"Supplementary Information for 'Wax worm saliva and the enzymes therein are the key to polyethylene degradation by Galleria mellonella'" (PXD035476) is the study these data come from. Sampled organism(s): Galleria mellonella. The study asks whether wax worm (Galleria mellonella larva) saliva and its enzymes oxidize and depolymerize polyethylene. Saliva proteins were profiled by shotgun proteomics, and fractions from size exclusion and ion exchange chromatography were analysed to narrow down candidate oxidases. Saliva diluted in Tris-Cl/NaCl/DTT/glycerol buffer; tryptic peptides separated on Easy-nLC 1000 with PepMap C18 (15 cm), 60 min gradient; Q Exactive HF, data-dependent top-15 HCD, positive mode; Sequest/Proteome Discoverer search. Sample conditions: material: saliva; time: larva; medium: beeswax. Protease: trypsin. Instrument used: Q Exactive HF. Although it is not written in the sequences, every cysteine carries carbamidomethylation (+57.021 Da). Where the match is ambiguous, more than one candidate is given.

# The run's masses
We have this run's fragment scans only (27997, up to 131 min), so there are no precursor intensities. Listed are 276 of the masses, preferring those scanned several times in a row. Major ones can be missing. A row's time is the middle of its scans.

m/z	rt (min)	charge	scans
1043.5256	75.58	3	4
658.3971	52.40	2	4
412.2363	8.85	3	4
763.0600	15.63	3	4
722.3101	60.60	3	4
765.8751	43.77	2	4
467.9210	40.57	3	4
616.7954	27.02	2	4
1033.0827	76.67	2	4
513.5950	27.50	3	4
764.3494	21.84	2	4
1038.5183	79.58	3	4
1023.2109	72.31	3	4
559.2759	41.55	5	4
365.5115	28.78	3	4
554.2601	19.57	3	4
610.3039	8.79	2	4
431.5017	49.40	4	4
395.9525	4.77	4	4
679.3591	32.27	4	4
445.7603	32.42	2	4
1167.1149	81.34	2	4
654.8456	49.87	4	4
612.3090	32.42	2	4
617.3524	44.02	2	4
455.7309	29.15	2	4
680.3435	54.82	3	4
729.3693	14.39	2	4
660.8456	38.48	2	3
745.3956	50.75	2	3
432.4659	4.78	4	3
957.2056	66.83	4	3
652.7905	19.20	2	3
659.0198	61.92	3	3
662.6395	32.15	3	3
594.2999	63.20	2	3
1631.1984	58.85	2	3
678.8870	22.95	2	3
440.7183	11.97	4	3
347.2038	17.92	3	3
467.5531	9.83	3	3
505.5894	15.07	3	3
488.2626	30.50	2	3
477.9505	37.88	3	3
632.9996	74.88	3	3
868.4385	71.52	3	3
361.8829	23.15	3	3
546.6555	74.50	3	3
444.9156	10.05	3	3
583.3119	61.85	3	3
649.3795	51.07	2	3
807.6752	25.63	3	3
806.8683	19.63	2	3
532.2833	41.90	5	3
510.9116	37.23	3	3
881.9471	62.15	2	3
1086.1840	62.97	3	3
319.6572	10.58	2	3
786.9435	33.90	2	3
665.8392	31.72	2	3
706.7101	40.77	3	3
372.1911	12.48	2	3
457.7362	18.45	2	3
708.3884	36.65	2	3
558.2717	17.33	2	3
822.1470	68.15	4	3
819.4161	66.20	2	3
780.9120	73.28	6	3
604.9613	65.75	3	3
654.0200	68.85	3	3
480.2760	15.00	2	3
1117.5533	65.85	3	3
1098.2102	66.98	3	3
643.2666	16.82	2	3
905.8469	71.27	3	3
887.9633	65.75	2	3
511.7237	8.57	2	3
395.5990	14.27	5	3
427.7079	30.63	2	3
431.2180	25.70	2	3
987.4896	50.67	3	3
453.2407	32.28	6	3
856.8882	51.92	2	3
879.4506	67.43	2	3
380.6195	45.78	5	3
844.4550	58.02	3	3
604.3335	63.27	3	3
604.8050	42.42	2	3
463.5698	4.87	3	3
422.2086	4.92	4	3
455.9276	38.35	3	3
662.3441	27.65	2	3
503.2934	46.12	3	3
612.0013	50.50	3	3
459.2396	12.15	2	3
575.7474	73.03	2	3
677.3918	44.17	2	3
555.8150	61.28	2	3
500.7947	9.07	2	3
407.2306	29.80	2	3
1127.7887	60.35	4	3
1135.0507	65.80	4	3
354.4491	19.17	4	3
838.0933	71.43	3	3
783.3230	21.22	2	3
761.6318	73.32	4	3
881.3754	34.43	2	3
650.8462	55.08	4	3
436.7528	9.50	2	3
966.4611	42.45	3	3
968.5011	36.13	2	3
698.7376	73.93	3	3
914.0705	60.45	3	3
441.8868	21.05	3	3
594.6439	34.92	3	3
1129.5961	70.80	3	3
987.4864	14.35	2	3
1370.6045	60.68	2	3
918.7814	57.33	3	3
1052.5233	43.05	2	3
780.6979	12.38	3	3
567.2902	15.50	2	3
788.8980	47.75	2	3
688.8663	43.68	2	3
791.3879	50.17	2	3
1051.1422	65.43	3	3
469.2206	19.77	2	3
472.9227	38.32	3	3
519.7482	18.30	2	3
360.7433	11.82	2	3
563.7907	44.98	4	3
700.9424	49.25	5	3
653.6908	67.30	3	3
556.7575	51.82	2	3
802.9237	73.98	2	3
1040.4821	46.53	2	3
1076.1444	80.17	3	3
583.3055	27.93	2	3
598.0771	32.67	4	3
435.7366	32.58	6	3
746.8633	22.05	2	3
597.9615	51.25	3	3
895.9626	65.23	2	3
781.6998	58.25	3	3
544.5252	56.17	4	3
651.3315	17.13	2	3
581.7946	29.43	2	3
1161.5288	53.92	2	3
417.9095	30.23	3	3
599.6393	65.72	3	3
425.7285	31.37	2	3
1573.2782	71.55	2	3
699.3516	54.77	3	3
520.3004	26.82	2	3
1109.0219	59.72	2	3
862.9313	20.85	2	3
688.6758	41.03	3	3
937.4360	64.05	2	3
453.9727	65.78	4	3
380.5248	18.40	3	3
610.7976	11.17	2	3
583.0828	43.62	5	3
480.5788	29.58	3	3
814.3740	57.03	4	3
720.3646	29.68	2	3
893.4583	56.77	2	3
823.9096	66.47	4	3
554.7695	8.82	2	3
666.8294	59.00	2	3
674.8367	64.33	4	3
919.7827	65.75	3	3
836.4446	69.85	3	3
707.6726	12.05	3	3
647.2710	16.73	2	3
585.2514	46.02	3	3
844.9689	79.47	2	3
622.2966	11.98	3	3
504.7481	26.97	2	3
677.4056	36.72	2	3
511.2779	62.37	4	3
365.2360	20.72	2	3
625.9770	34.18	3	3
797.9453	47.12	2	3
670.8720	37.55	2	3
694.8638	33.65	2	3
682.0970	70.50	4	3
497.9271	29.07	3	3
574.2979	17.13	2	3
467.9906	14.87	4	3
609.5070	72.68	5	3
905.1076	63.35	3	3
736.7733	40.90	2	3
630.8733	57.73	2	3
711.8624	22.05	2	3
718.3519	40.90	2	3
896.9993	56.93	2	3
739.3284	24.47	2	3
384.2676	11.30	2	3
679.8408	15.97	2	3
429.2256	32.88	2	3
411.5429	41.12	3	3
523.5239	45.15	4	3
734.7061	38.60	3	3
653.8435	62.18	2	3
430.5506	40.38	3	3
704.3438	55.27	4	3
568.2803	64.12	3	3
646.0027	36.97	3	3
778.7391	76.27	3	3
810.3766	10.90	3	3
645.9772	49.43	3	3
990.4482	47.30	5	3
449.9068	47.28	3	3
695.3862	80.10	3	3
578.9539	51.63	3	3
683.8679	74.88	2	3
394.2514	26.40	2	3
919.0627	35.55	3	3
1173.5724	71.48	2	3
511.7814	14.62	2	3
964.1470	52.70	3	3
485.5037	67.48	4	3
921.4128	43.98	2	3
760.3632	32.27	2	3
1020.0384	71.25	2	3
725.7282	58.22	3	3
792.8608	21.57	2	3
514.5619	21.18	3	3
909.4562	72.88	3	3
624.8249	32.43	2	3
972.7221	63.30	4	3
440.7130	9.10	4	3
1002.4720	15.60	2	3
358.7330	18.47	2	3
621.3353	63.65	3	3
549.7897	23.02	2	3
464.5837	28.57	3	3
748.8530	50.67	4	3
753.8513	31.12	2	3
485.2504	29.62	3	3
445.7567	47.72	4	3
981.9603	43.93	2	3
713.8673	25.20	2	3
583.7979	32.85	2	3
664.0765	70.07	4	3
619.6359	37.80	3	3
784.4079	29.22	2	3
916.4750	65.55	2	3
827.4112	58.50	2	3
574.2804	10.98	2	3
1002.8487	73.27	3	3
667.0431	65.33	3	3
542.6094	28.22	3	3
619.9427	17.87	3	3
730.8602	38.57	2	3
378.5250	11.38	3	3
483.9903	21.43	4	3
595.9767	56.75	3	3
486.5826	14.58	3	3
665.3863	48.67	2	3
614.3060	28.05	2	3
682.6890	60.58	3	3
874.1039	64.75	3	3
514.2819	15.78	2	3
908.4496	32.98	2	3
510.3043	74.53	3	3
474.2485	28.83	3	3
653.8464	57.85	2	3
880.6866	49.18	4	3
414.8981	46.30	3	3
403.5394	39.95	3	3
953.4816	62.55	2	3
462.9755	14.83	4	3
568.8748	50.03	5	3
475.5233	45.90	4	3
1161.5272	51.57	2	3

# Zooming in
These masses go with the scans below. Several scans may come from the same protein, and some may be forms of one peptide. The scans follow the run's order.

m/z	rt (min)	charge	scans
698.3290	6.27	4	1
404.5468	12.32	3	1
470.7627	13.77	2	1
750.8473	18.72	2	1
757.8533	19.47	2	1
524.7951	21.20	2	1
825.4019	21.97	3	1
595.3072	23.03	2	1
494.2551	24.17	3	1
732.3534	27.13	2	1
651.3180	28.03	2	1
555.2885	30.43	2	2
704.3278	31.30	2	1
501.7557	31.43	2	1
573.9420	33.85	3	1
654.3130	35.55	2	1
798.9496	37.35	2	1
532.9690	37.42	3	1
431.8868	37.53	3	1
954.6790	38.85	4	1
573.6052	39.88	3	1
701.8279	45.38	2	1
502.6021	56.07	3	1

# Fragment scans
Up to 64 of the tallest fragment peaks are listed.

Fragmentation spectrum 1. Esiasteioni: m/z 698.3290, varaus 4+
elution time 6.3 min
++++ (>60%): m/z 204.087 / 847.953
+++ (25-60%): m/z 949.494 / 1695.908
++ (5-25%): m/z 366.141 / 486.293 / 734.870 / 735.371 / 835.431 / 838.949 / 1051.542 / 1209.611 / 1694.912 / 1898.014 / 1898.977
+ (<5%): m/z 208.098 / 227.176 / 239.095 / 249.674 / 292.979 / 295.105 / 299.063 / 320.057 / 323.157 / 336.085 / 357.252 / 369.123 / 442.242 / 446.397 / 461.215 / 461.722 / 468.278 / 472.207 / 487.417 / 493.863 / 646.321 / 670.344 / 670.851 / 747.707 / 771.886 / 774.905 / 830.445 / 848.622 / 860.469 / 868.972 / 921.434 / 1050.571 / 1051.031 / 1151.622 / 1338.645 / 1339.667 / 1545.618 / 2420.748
Likeliest peptide: LIESTTSKPHDEPLK with O-linked sugar of composition HexNAc3Hex3 (+1095.397 Da); the site is not settled (prob. 90%)
Interpreted peaks: 357.25 y3, 486.29 y4, 835.43 y7, 1050.57 y9, 1151.62 y10, 1339.67 y12, 670.34 y12++, 734.87 y13++, 227.18 b2, 860.47 b8, 1209.61 b11, 1338.65 b12, 774.91 b14++, 468.28 y4-H2O, 204.09 HexNAc oxonium, 366.14 HexHexNAc oxonium, 847.95 Y0++, 949.49 Y1++, 1694.91 Y0, 670.85 y12++ iso1, 735.37 y13++ iso1, 1695.91 Y0 iso1

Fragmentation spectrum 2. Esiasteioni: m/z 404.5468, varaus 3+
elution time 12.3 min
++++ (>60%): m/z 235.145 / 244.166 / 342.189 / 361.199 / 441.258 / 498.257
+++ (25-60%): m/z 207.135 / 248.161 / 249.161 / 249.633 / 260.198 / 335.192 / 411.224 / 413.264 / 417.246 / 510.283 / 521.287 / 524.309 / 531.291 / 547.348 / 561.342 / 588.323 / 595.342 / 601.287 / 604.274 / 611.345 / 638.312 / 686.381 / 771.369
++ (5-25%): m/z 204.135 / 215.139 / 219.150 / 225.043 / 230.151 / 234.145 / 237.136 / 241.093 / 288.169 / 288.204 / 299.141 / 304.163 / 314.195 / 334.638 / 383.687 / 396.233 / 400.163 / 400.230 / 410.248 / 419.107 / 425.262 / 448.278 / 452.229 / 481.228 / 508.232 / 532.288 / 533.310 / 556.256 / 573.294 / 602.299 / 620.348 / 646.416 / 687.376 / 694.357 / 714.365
Likeliest peptide: RQGVCLHWR (prob. 99%)
Interpreted peaks: 361.20 y2, 498.26 y3, 249.63 y3++, 611.35 y4, 771.37 y5, 342.19 b3, 441.26 b4, 601.29 b5, 481.23 y3-NH3, 314.20 a3, 413.26 a4, 573.29 a5

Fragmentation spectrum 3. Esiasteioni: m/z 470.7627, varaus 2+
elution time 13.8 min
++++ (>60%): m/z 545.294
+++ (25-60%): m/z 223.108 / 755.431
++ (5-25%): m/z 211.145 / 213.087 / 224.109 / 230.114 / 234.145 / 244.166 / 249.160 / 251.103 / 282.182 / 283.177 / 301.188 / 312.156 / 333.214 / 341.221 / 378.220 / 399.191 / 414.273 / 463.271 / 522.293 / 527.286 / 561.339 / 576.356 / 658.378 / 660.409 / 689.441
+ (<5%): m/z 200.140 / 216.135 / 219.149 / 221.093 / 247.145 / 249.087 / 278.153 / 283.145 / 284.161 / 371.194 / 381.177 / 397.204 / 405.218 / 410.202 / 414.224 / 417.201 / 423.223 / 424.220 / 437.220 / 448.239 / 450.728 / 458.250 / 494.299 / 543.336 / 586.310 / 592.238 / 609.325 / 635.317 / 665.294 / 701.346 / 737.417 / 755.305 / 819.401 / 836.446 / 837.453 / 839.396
Likeliest peptide: NAPLPDVSK (prob. 90%)
Interpreted peaks: 234.15 y2, 333.21 y3, 448.24 y4, 545.29 y5, 658.38 y6, 755.43 y7, 378.22 y7++, 216.14 y2-H2O, 527.29 y5-H2O, 737.42 y7-H2O, 282.18 internal APL, 312.16 internal PDV, 399.19 internal PDVS, 423.22 internal PLPD, 522.29 internal PLPDV, 609.33 internal PLPDVS

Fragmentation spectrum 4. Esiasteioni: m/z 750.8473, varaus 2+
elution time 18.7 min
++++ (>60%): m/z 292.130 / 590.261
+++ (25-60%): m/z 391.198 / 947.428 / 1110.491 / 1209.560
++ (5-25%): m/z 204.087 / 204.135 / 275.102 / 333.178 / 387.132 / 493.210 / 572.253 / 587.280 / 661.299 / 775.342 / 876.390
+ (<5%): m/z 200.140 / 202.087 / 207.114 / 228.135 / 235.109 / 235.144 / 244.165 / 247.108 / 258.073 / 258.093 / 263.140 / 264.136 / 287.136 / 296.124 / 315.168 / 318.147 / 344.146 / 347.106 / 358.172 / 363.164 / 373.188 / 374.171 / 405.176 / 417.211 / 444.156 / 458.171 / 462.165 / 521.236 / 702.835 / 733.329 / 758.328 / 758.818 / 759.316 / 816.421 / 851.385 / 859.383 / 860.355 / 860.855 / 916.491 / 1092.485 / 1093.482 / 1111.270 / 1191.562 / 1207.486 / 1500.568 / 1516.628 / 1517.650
Likeliest peptide: YQVYATNAPCEGK (prob. 99%)
Interpreted peaks: 204.14 y2, 333.18 y3, 493.21 y4, 590.26 y5, 661.30 y6, 775.34 y7, 876.39 y8, 947.43 y9, 1110.49 y10, 1209.56 y11, 292.13 b2, 391.20 b3, 315.17 y3-H2O, 572.25 y5-H2O, 1092.49 y10-H2O, 275.10 b2-NH3, 373.19 b3-H2O, 374.17 b3-NH3, 264.14 a2, 200.14 internal QV-CO, 207.11 internal YA-CO, 228.14 internal QV, 235.11 internal YA, 235.14 internal VY-CO, 258.09 internal PC, 263.14 internal VY, 287.14 internal ATN, 358.17 internal ATNA, 387.13 internal PCE, 444.16 internal PCEG, 458.17 internal APCE, 1093.48 y10-H2O iso1

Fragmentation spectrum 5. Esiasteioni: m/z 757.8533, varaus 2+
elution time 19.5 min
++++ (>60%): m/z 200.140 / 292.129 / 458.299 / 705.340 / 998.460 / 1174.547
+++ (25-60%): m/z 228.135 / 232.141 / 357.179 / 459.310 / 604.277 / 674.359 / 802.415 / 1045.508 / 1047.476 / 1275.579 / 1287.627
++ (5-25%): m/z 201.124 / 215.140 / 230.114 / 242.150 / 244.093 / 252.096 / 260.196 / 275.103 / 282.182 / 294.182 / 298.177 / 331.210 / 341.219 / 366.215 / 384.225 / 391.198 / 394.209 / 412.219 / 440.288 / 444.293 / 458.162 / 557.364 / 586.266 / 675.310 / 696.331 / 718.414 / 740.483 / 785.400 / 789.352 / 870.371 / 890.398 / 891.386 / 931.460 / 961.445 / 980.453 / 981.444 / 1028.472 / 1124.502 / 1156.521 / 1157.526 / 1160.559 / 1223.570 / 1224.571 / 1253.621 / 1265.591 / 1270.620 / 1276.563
Against scan 4, this peptide measures about 14.01 Da heavier. The peaks in common include scan 4's b2 and b3. Shifted by that mass: scan 4's y5 to 604.28, y6 to 675.31, y7 to 789.35, y8 to 890.40, y9 to 961.45.
Likeliest peptide: YQVYATNAPCE[+14.0157]GK (prob. 80%)
Interpreted peaks: 604.28 y5, 675.31 y6, 789.35 y7, 890.40 y8, 961.45 y9, 1124.50 y10, 1223.57 y11, 292.13 b2, 391.20 b3, 586.27 y5-H2O, 275.10 b2-NH3, 1224.57 y11 iso1

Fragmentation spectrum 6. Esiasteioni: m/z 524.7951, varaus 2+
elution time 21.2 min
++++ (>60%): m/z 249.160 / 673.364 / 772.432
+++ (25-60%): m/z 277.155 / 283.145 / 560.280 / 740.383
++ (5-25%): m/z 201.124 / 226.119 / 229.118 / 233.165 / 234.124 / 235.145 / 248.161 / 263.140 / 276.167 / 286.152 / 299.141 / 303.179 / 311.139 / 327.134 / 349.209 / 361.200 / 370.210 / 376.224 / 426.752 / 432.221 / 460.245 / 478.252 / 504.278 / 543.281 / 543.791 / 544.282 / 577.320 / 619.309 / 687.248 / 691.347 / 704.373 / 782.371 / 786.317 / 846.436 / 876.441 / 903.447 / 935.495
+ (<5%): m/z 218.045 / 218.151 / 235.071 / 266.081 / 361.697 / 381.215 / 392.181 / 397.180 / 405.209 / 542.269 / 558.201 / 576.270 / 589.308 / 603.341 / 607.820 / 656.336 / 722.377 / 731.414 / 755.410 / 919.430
Likeliest peptide: LYVLQEQR (prob. 99%)
Interpreted peaks: 303.18 y2, 432.22 y3, 560.28 y4, 673.36 y5, 772.43 y6, 935.50 y7, 277.16 b2, 376.22 b3, 286.15 y2-NH3, 542.27 y4-H2O, 656.34 y5-NH3, 755.41 y6-NH3, 249.16 a2, 235.15 internal YV-CO, 263.14 internal YV
Further peaks fit a co-eluting peptide: FYYVETTK, charge 2, m/z 525.76; its peaks: 248.16 y2, 311.14 b2, 349.21 y3, 478.25 y4, 577.32 y5, 740.38 y6, 903.45 y7

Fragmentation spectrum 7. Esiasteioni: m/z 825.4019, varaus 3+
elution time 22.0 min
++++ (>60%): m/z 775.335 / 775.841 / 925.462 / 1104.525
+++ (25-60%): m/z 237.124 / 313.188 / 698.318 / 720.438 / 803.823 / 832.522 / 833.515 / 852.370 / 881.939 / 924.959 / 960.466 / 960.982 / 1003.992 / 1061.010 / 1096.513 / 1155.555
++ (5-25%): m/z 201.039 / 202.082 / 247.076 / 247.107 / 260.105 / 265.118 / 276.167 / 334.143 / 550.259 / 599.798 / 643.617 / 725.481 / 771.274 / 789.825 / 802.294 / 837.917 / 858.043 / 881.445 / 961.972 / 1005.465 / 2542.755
Likeliest peptide: YTSNSASSYSTTSTSDLPPPRPR picked at isotope +2 (prob. 90%)
Interpreted peaks: 832.52 y7, 837.92 y15++, 881.45 y16++, 924.96 y17++, 960.47 y18++, 1003.99 y19++, 1061.01 y20++, 1104.53 y21++, 265.12 b2, 247.11 b2-H2O, 334.14 b3-H2O, 237.12 a2, 925.46 y17++ iso1

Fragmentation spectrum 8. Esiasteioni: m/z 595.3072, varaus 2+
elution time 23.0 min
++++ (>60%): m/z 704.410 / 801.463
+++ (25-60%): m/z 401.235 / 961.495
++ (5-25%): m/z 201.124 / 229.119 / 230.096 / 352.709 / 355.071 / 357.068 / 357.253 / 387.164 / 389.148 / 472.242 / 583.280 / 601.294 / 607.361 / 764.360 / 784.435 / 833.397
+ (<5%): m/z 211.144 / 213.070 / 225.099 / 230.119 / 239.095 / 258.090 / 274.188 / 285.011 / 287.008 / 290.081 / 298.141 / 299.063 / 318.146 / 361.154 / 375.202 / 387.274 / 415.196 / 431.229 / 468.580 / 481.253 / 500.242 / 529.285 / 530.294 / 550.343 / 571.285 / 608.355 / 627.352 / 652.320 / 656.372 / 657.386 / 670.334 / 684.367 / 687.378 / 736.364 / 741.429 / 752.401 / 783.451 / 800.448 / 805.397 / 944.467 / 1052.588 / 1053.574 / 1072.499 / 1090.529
Likeliest peptide: VECPPGYIVR (prob. 99%)
Interpreted peaks: 274.19 y2, 387.27 y3, 550.34 y4, 607.36 y5, 704.41 y6, 352.71 y6++, 801.46 y7, 401.24 y7++, 961.50 y8, 481.25 y8++, 1090.53 y9, 229.12 b2, 389.15 b3, 687.38 y6-NH3, 784.44 y7-NH3, 944.47 y8-NH3, 201.12 a2, 361.15 a3, 230.10 internal CP-CO, 258.09 internal CP, 290.08 internal EC, 318.15 internal PGY, 415.20 internal PPGY, 431.23 internal PGYI, 627.35 internal PPGYIV

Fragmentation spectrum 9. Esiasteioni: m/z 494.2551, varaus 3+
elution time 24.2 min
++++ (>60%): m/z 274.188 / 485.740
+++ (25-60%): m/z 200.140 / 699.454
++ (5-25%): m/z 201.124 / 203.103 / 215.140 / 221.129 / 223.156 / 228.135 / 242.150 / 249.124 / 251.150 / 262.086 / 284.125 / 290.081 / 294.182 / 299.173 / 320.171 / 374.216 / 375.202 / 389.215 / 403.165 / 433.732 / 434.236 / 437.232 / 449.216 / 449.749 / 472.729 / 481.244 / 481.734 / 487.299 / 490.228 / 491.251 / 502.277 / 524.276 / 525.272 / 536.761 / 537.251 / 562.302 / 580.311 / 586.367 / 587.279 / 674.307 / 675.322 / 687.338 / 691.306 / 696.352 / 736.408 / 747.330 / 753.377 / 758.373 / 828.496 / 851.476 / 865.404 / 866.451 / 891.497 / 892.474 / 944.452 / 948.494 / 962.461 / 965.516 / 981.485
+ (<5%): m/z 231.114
Likeliest peptide: unknown

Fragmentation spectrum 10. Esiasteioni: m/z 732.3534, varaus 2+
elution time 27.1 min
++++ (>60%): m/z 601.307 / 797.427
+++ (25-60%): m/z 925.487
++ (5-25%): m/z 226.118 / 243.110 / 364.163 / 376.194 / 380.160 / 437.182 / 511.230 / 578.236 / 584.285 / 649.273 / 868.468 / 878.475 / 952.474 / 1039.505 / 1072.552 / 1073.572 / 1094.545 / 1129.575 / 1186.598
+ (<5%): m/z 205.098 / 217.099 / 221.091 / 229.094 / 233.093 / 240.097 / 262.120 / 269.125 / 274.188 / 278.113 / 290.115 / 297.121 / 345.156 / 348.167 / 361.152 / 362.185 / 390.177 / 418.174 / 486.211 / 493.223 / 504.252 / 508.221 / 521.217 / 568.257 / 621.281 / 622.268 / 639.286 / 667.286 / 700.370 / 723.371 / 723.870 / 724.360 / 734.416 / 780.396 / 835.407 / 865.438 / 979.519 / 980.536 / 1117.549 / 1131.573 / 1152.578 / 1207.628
Likeliest peptide: GGYGGFGAPVPQSNR (prob. 90%)
Interpreted peaks: 376.19 y3, 504.25 y4, 601.31 y5, 700.37 y6, 797.43 y7, 868.47 y8, 925.49 y9, 1072.55 y10, 1129.58 y11, 1186.60 y12, 278.11 b3, 667.29 b8, 584.29 y5-NH3, 780.40 y7-NH3, 521.22 b6-H2O, 578.24 b7-H2O, 649.27 b8-H2O, 639.29 a8, 205.10 internal GF, 221.09 internal GY, 226.12 internal PQ, 262.12 internal GGF

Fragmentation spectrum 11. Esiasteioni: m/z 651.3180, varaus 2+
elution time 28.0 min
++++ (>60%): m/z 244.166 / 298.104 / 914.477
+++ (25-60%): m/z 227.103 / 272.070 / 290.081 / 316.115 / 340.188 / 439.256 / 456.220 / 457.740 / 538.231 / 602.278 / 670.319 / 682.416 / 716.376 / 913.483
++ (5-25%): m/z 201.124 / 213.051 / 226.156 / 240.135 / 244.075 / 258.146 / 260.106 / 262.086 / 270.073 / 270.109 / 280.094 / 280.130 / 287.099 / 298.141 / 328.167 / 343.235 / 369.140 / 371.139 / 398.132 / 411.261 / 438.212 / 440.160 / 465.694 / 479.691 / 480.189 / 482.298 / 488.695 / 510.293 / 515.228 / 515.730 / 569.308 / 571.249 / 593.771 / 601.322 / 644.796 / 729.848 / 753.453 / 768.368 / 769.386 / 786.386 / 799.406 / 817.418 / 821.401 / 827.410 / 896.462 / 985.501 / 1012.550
Likeliest peptide: ECVCAPELVPK (prob. 99%)
Interpreted peaks: 244.17 y2, 343.24 y3, 682.42 y6, 753.45 y7, 913.48 y8, 1012.55 y9, 290.08 b2, 226.16 y2-H2O, 896.46 y8-NH3, 272.07 b2-H2O, 371.14 b3-H2O, 262.09 a2, 280.13 internal APE-H2O, 298.14 internal APE, 340.19 internal PEL, 439.26 internal PELV

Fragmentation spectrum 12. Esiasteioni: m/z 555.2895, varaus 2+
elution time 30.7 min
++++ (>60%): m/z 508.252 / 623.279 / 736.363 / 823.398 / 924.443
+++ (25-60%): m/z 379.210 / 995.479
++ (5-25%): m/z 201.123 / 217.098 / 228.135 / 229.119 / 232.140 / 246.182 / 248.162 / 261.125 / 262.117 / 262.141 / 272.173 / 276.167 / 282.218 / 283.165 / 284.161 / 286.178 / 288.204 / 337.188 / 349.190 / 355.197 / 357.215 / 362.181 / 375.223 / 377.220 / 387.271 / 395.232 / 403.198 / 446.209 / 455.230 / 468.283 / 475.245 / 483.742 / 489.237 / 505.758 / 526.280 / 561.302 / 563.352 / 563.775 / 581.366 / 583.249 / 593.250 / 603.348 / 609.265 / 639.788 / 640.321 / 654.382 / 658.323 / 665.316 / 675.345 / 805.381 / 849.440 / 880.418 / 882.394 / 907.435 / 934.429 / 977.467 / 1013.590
Likeliest peptide: LATSLDEFGR picked at isotope +1 (prob. 99%)
Interpreted peaks: 232.14 y2, 379.21 y3, 508.25 y4, 623.28 y5, 736.36 y6, 823.40 y7, 924.44 y8, 995.48 y9, 286.18 b3, 362.18 y3-NH3, 805.38 y7-H2O, 403.20 y7-H2O++, 977.47 y9-H2O, 489.24 y9-H2O++, 355.20 b4-H2O, 468.28 b5-H2O, 201.12 internal SL, 229.12 internal LD

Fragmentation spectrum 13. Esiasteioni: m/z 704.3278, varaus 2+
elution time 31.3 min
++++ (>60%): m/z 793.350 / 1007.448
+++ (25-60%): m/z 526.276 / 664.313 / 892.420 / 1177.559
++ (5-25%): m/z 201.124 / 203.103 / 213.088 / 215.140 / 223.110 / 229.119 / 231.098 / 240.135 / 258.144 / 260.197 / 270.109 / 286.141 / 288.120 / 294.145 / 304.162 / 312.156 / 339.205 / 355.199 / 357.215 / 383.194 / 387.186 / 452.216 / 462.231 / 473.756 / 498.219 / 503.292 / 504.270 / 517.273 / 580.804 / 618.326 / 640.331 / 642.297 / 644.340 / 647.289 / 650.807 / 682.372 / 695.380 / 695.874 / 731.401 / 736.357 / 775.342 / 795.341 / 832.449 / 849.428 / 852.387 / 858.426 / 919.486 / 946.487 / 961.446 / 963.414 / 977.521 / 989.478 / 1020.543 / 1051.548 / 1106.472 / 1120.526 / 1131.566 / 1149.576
Likeliest peptide: ETGLDVECSLER (prob. 99%)
Interpreted peaks: 304.16 y2, 664.31 y5, 793.35 y6, 892.42 y7, 1007.45 y8, 1120.53 y9, 1177.56 y10, 231.10 b2, 288.12 b3, 647.29 y5-NH3, 775.34 y6-H2O, 213.09 b2-H2O, 270.11 b3-H2O, 383.19 b4-H2O, 498.22 b5-H2O, 203.10 a2, 201.12 internal SL, 229.12 internal LD, 286.14 internal GLD, 387.19 internal TGLD

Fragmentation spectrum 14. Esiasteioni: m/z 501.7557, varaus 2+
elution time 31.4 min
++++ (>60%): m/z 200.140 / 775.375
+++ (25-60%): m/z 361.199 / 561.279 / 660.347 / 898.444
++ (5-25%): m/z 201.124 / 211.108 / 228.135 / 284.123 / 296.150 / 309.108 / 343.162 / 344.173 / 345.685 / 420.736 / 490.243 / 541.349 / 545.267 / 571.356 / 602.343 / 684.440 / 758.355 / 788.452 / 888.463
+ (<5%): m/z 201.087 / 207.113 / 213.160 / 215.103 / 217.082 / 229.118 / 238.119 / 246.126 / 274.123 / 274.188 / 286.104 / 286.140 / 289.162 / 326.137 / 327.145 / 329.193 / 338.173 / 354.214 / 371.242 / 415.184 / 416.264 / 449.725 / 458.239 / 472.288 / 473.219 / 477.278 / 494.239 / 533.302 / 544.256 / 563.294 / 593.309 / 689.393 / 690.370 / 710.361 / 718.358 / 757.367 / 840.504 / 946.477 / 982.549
Likeliest peptide: NLDVAEWR (prob. 99%)
Interpreted peaks: 361.20 y2, 490.24 y3, 561.28 y4, 660.35 y5, 775.38 y6, 888.46 y7, 228.14 b2, 343.16 b3, 344.17 y2-NH3, 473.22 y3-NH3, 544.26 y4-NH3, 757.37 y6-H2O, 758.36 y6-NH3, 211.11 b2-NH3, 326.14 b3-NH3, 200.14 a2, 201.09 internal AE, 201.12 internal LD-CO, 215.10 internal DV, 229.12 internal LD, 286.14 internal DVA, 415.18 internal DVAE

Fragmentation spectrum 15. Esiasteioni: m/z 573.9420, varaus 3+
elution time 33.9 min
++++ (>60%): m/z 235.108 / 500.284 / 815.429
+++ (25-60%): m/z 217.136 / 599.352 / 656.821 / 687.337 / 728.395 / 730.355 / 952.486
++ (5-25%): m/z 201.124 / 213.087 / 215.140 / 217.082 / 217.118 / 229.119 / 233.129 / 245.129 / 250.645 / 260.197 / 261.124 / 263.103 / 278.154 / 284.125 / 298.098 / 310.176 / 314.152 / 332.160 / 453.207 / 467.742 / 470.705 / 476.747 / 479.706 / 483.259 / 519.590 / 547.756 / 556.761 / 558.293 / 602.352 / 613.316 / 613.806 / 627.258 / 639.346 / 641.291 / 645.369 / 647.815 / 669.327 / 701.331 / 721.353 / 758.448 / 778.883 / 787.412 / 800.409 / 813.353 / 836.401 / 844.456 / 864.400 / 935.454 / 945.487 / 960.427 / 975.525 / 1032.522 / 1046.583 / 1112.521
Likeliest peptide: YPFSLCHSEVPVER (prob. 90%)
Interpreted peaks: 500.28 y4, 250.65 y4++, 599.35 y5, 728.40 y6, 815.43 y7, 952.49 y8, 476.75 y8++, 1112.52 y9, 556.76 y9++, 656.82 y11++, 730.36 y12++, 778.88 y13++, 519.59 y13+++, 261.12 b2, 453.21 b7++, 483.26 y4-NH3, 935.45 y8-NH3, 467.74 y8-H2O++, 547.76 y9-H2O++, 647.82 y11-H2O++, 721.35 y12-H2O++, 233.13 a2, 201.12 internal SL, 217.08 internal SE, 217.14 internal PF-CO, 229.12 internal EV, 235.11 internal FS, 245.13 internal PF, 298.10 internal CH, 314.15 internal PFS-H2O, 332.16 internal PFS

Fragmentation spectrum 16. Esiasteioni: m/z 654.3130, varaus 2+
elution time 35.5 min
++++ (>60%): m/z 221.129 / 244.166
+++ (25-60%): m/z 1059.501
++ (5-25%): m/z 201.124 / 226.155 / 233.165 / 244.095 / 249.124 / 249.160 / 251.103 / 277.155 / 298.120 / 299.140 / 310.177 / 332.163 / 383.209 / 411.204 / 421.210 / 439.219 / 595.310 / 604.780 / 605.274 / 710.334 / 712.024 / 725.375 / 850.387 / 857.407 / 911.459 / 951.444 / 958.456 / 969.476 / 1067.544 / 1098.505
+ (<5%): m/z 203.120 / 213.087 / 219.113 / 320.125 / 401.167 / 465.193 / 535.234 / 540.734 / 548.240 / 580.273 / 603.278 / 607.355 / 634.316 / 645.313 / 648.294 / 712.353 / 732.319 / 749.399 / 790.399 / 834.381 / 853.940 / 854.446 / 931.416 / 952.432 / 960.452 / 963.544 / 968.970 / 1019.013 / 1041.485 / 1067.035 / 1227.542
Likeliest peptide: TFTTFDGVEYK (prob. 99%)
Interpreted peaks: 310.18 y2, 439.22 y3, 595.31 y5, 710.33 y6, 857.41 y7, 958.46 y8, 1059.50 y9, 249.12 b2, 421.21 y3-H2O, 1041.49 y9-H2O, 332.16 b3-H2O, 580.27 b5-H2O, 221.13 a2, 645.31 precursor-H2O++, 320.13 internal FDG, 401.17 internal DGVE

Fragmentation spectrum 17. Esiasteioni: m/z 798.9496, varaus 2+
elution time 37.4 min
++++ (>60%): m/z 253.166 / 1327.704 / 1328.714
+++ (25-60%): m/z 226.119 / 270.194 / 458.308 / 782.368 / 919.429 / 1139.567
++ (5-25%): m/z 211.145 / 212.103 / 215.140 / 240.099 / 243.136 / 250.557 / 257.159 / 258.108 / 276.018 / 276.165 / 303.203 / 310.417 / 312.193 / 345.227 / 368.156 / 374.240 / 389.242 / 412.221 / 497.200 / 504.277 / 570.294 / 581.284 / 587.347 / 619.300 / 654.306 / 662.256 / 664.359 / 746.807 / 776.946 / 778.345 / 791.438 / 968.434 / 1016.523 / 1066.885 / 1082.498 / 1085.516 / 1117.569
Likeliest peptide: IRPLTWNEEIAVR (prob. 99%)
Interpreted peaks: 345.23 y3, 458.31 y4, 587.35 y5, 1016.52 y8, 1117.57 y9, 1327.70 y11, 664.36 y11++, 270.19 b2, 1139.57 b9, 570.29 b9++, 257.16 y2-NH3, 253.17 b2-NH3, 211.15 internal PL, 215.14 internal LT, 243.14 internal EI, 312.19 internal PLT, 1328.71 y11 iso1

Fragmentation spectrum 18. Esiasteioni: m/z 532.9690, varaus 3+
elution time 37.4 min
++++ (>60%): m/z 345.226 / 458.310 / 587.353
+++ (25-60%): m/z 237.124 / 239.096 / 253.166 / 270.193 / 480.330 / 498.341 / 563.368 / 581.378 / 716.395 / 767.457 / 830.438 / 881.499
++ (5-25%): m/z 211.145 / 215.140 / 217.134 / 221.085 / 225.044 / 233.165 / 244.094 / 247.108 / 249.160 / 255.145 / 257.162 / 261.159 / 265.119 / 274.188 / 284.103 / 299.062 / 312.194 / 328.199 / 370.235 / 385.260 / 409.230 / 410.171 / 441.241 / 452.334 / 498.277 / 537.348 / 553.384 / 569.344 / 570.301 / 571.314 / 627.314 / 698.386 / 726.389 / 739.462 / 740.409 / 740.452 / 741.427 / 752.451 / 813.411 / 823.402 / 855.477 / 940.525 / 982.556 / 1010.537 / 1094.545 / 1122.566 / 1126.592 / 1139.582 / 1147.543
Same neutral mass as scan 17, at another charge and at about the same time. Shared peaks include that scan's b2, b9, b9++, y3, y4 and y5.
Likeliest peptide: IRPLTWNEEIAVR (prob. 99%)
Interpreted peaks: 274.19 y2, 345.23 y3, 458.31 y4, 587.35 y5, 716.40 y6, 830.44 y7, 270.19 b2, 480.33 b4, 581.38 b5, 767.46 b6, 881.50 b7, 1010.54 b8, 1139.58 b9, 570.30 b9++, 257.16 y2-NH3, 328.20 y3-NH3, 569.34 y5-H2O, 698.39 y6-H2O, 813.41 y7-NH3, 253.17 b2-NH3, 563.37 b5-H2O, 1122.57 b9-NH3, 452.33 a4, 553.38 a5, 739.46 a6, 211.15 internal PL, 215.14 internal LT, 244.09 internal NE, 312.19 internal PLT

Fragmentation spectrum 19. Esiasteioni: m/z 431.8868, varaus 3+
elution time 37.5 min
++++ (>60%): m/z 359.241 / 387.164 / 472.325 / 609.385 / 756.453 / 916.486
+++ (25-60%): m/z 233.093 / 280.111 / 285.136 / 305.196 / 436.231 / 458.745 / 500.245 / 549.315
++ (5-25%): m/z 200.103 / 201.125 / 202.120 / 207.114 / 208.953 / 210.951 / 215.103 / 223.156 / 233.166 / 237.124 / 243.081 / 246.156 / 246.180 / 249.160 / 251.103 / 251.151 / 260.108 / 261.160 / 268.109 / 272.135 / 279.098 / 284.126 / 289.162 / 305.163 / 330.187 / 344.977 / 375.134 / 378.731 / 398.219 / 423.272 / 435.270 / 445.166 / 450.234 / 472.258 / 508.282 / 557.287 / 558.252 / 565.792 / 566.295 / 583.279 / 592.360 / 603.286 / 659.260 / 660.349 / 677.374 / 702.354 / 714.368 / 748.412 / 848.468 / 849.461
Likeliest peptide: YDVCFHILAR (prob. 99%)
Interpreted peaks: 246.16 y2, 359.24 y3, 472.33 y4, 609.39 y5, 305.20 y5++, 756.45 y6, 378.73 y6++, 916.49 y7, 458.75 y7++, 508.28 y8++, 565.79 y9++, 279.10 b2, 592.36 y5-NH3, 450.23 y7-NH3++, 251.10 a2, 215.10 internal DV, 223.16 internal HI-CO, 251.15 internal HI, 260.11 internal VC, 285.14 internal FH, 375.13 internal DVC, 398.22 internal FHI, 435.27 internal HILA, 445.17 internal CFH, 558.25 internal CFHI

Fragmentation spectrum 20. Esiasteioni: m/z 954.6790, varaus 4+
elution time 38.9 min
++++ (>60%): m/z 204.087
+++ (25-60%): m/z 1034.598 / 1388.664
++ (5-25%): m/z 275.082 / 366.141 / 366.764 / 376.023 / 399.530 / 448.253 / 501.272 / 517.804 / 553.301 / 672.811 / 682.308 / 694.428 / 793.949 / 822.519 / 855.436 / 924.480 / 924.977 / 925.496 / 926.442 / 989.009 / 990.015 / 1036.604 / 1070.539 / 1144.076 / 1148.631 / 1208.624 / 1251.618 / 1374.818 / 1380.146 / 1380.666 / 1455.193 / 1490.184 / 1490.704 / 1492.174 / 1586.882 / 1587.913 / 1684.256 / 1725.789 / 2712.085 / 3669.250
Likeliest peptide: NCSQFYECTPDLLNPDKPHTVLK, glycosylated (about 1038 Da of glycan, composition uncertain), taking the precursor as the M+1 isotope peak (prob. 90%)
Interpreted peaks: 694.43 y6, 822.52 y7, 1034.60 y9, 517.80 y9++, 1148.63 y10, 1374.82 y12, 1586.88 y14, 793.95 y14++, 924.48 y16++, 989.01 y17++, 1070.54 y18++, 1144.08 y19++, 1251.62 y21++, 275.08 b2, 204.09 HexNAc oxonium, 366.14 HexHexNAc oxonium, 1388.66 Y0++, 1490.18 Y1++, 553.30 internal PDLLN, 924.98 y16++ iso1

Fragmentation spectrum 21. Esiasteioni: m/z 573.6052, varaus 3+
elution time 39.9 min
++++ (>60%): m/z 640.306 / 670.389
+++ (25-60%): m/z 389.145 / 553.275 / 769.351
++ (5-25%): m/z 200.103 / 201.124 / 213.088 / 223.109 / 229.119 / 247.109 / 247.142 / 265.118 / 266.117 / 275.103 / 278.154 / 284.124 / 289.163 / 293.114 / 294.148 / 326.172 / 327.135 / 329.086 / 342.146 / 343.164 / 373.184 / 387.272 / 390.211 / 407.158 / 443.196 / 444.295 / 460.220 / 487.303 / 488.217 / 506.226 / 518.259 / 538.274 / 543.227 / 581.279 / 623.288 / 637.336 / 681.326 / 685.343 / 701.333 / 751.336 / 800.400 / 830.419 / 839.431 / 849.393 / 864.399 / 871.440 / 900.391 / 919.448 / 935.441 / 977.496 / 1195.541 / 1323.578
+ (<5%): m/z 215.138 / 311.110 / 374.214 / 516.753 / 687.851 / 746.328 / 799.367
Likeliest peptide: AQPVEGCFCPEGLVR (prob. 90%)
Interpreted peaks: 387.27 y3, 444.30 y4, 670.39 y6, 830.42 y7, 977.50 y8, 1323.58 y11, 200.10 b2
Further peaks fit a co-eluting peptide: EYNIEANIESYTNR, charge 3, m/z 572.60; its peaks: 289.16 y2, 293.11 b2, 390.21 y3, 407.16 b3, 553.28 y4, 640.31 y5, 769.35 y6

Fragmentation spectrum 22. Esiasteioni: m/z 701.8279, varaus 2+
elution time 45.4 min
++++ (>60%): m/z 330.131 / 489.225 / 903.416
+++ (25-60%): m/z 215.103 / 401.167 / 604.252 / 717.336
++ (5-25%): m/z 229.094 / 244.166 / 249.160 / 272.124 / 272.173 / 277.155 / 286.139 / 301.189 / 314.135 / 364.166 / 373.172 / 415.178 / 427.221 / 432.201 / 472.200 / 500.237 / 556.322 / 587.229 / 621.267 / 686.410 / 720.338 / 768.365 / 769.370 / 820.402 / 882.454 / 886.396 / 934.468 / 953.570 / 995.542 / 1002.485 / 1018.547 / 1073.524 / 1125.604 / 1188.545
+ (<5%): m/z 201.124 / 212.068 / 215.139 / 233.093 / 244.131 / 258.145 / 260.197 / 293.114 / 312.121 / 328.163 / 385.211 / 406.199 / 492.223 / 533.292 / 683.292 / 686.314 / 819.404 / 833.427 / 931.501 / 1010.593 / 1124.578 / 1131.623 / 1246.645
Likeliest peptide: DVDAVWLDGPCR (prob. 99%)
Interpreted peaks: 432.20 y3, 489.23 y4, 604.25 y5, 717.34 y6, 903.42 y7, 1002.49 y8, 1073.52 y9, 1188.55 y10, 215.10 b2, 330.13 b3, 401.17 b4, 500.24 b5, 686.31 b6, 415.18 y3-NH3, 472.20 y4-NH3, 587.23 y5-NH3, 886.40 y7-NH3, 312.12 b3-H2O, 373.17 a4, 286.14 internal VDA, 385.21 internal VDAV

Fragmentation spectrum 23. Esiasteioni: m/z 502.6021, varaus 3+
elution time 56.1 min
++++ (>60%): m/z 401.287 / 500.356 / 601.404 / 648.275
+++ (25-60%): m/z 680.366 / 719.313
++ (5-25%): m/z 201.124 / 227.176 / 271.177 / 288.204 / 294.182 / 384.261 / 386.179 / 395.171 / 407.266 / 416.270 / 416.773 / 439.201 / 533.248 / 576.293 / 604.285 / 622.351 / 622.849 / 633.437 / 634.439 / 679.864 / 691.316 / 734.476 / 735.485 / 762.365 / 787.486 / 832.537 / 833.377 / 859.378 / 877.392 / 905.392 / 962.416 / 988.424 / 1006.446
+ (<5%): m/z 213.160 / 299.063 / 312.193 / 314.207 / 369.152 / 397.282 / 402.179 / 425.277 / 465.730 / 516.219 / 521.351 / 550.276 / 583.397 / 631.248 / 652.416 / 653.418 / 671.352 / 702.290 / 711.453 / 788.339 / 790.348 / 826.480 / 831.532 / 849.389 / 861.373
Likeliest peptide: DNRFDAWTVLIR (prob. 99%)
Interpreted peaks: 288.20 y2, 401.29 y3, 500.36 y4, 601.40 y5, 787.49 y6, 386.18 b3, 533.25 b4, 648.28 b5, 719.31 b6, 905.39 b7, 1006.45 b8, 271.18 y2-NH3, 384.26 y3-NH3, 583.40 y5-H2O, 369.15 b3-NH3, 516.22 b4-NH3, 631.25 b5-NH3, 702.29 b6-NH3, 988.42 b8-H2O, 691.32 a6, 877.39 a7, 201.12 internal TV, 213.16 internal VL, 227.18 internal LI, 314.21 internal TVL

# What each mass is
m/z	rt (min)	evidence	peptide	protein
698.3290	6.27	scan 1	LIESTTSKPHDEPLK and O-linked sugar of composition HexNAc3Hex3 (+1095.397 Da), position not fixed by the fragments	Hemocytin (A0ABM3N1K1)
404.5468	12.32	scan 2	RQGVCLHWR	Hemocytin (A0ABM3N1K1)
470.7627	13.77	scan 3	NAPLPDVSK	Hemocytin (A0ABM3N1K1)
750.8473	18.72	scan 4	YQVYATNAPCEGK	Hemocytin (A0ABM3N1K1)
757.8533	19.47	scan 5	YQVYATNAPCE[+14.0157]GK (uncertain)	Hemocytin (A0ABM3N1K1), if the peptide is right
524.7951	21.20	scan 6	LYVLQEQR	Hemocytin (A0ABM3N1K1)
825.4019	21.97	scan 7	YTSNSASSYSTTSTSDLPPPRPR picked at isotope +2	Hemocytin (A0ABM3N1K1)
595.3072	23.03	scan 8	VECPPGYIVR	Hemocytin (A0ABM3N1K1)
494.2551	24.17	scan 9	not assigned	-
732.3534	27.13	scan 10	GGYGGFGAPVPQSNR	Hemocytin (A0ABM3N1K1)
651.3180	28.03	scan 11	ECVCAPELVPK	Hemocytin (A0ABM3N1K1)
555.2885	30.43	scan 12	LATSLDEFGR picked at isotope +1	Hemocytin (A0ABM3N1K1)
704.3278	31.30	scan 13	ETGLDVECSLER	Hemocytin (A0ABM3N1K1)
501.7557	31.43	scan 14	NLDVAEWR	Hemocytin (A0ABM3N1K1)
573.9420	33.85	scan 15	YPFSLCHSEVPVER	Hemocytin (A0ABM3N1K1)
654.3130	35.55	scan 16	TFTTFDGVEYK	Hemocytin (A0ABM3N1K1)
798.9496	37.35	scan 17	IRPLTWNEEIAVR	Hemocytin (A0ABM3N1K1)
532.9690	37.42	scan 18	IRPLTWNEEIAVR	Hemocytin (A0ABM3N1K1)
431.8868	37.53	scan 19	YDVCFHILAR	Hemocytin (A0ABM3N1K1)
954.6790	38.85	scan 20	NCSQFYECTPDLLNPDKPHTVLK, glycosylated (about 1038 Da of glycan, composition uncertain), taking the precursor as the M+1 isotope peak	Hemocytin (A0ABM3N1K1)
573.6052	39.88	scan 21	AQPVEGCFCPEGLVR	Hemocytin (A0ABM3N1K1)
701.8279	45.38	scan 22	DVDAVWLDGPCR	Hemocytin (A0ABM3N1K1)
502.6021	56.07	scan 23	DNRFDAWTVLIR	Hemocytin (A0ABM3N1K1)

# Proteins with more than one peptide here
- Scans 1, 2, 3, 4, 6, 7, 8, 10, 11, 12, 13, 14, 15, 16, 17, 18, 19, 20, 21, 22 and 23: 20 peptides of Hemocytin (LOC113515727, A0ABM3N1K1). These scans cover residues 1307-1315, 1430-1443, 1609-1623, 1685-1696, 1737-1759, 2124-2136, 2394-2404, 2512-2544, 2585-2599, 2686-2718, 2831-2840, 2933-2940, 3051-3063, 3273-3281, 3320-3334, 3558-3569 and 3750-3757 of its 4053 residues. Scan 5 may belong here too.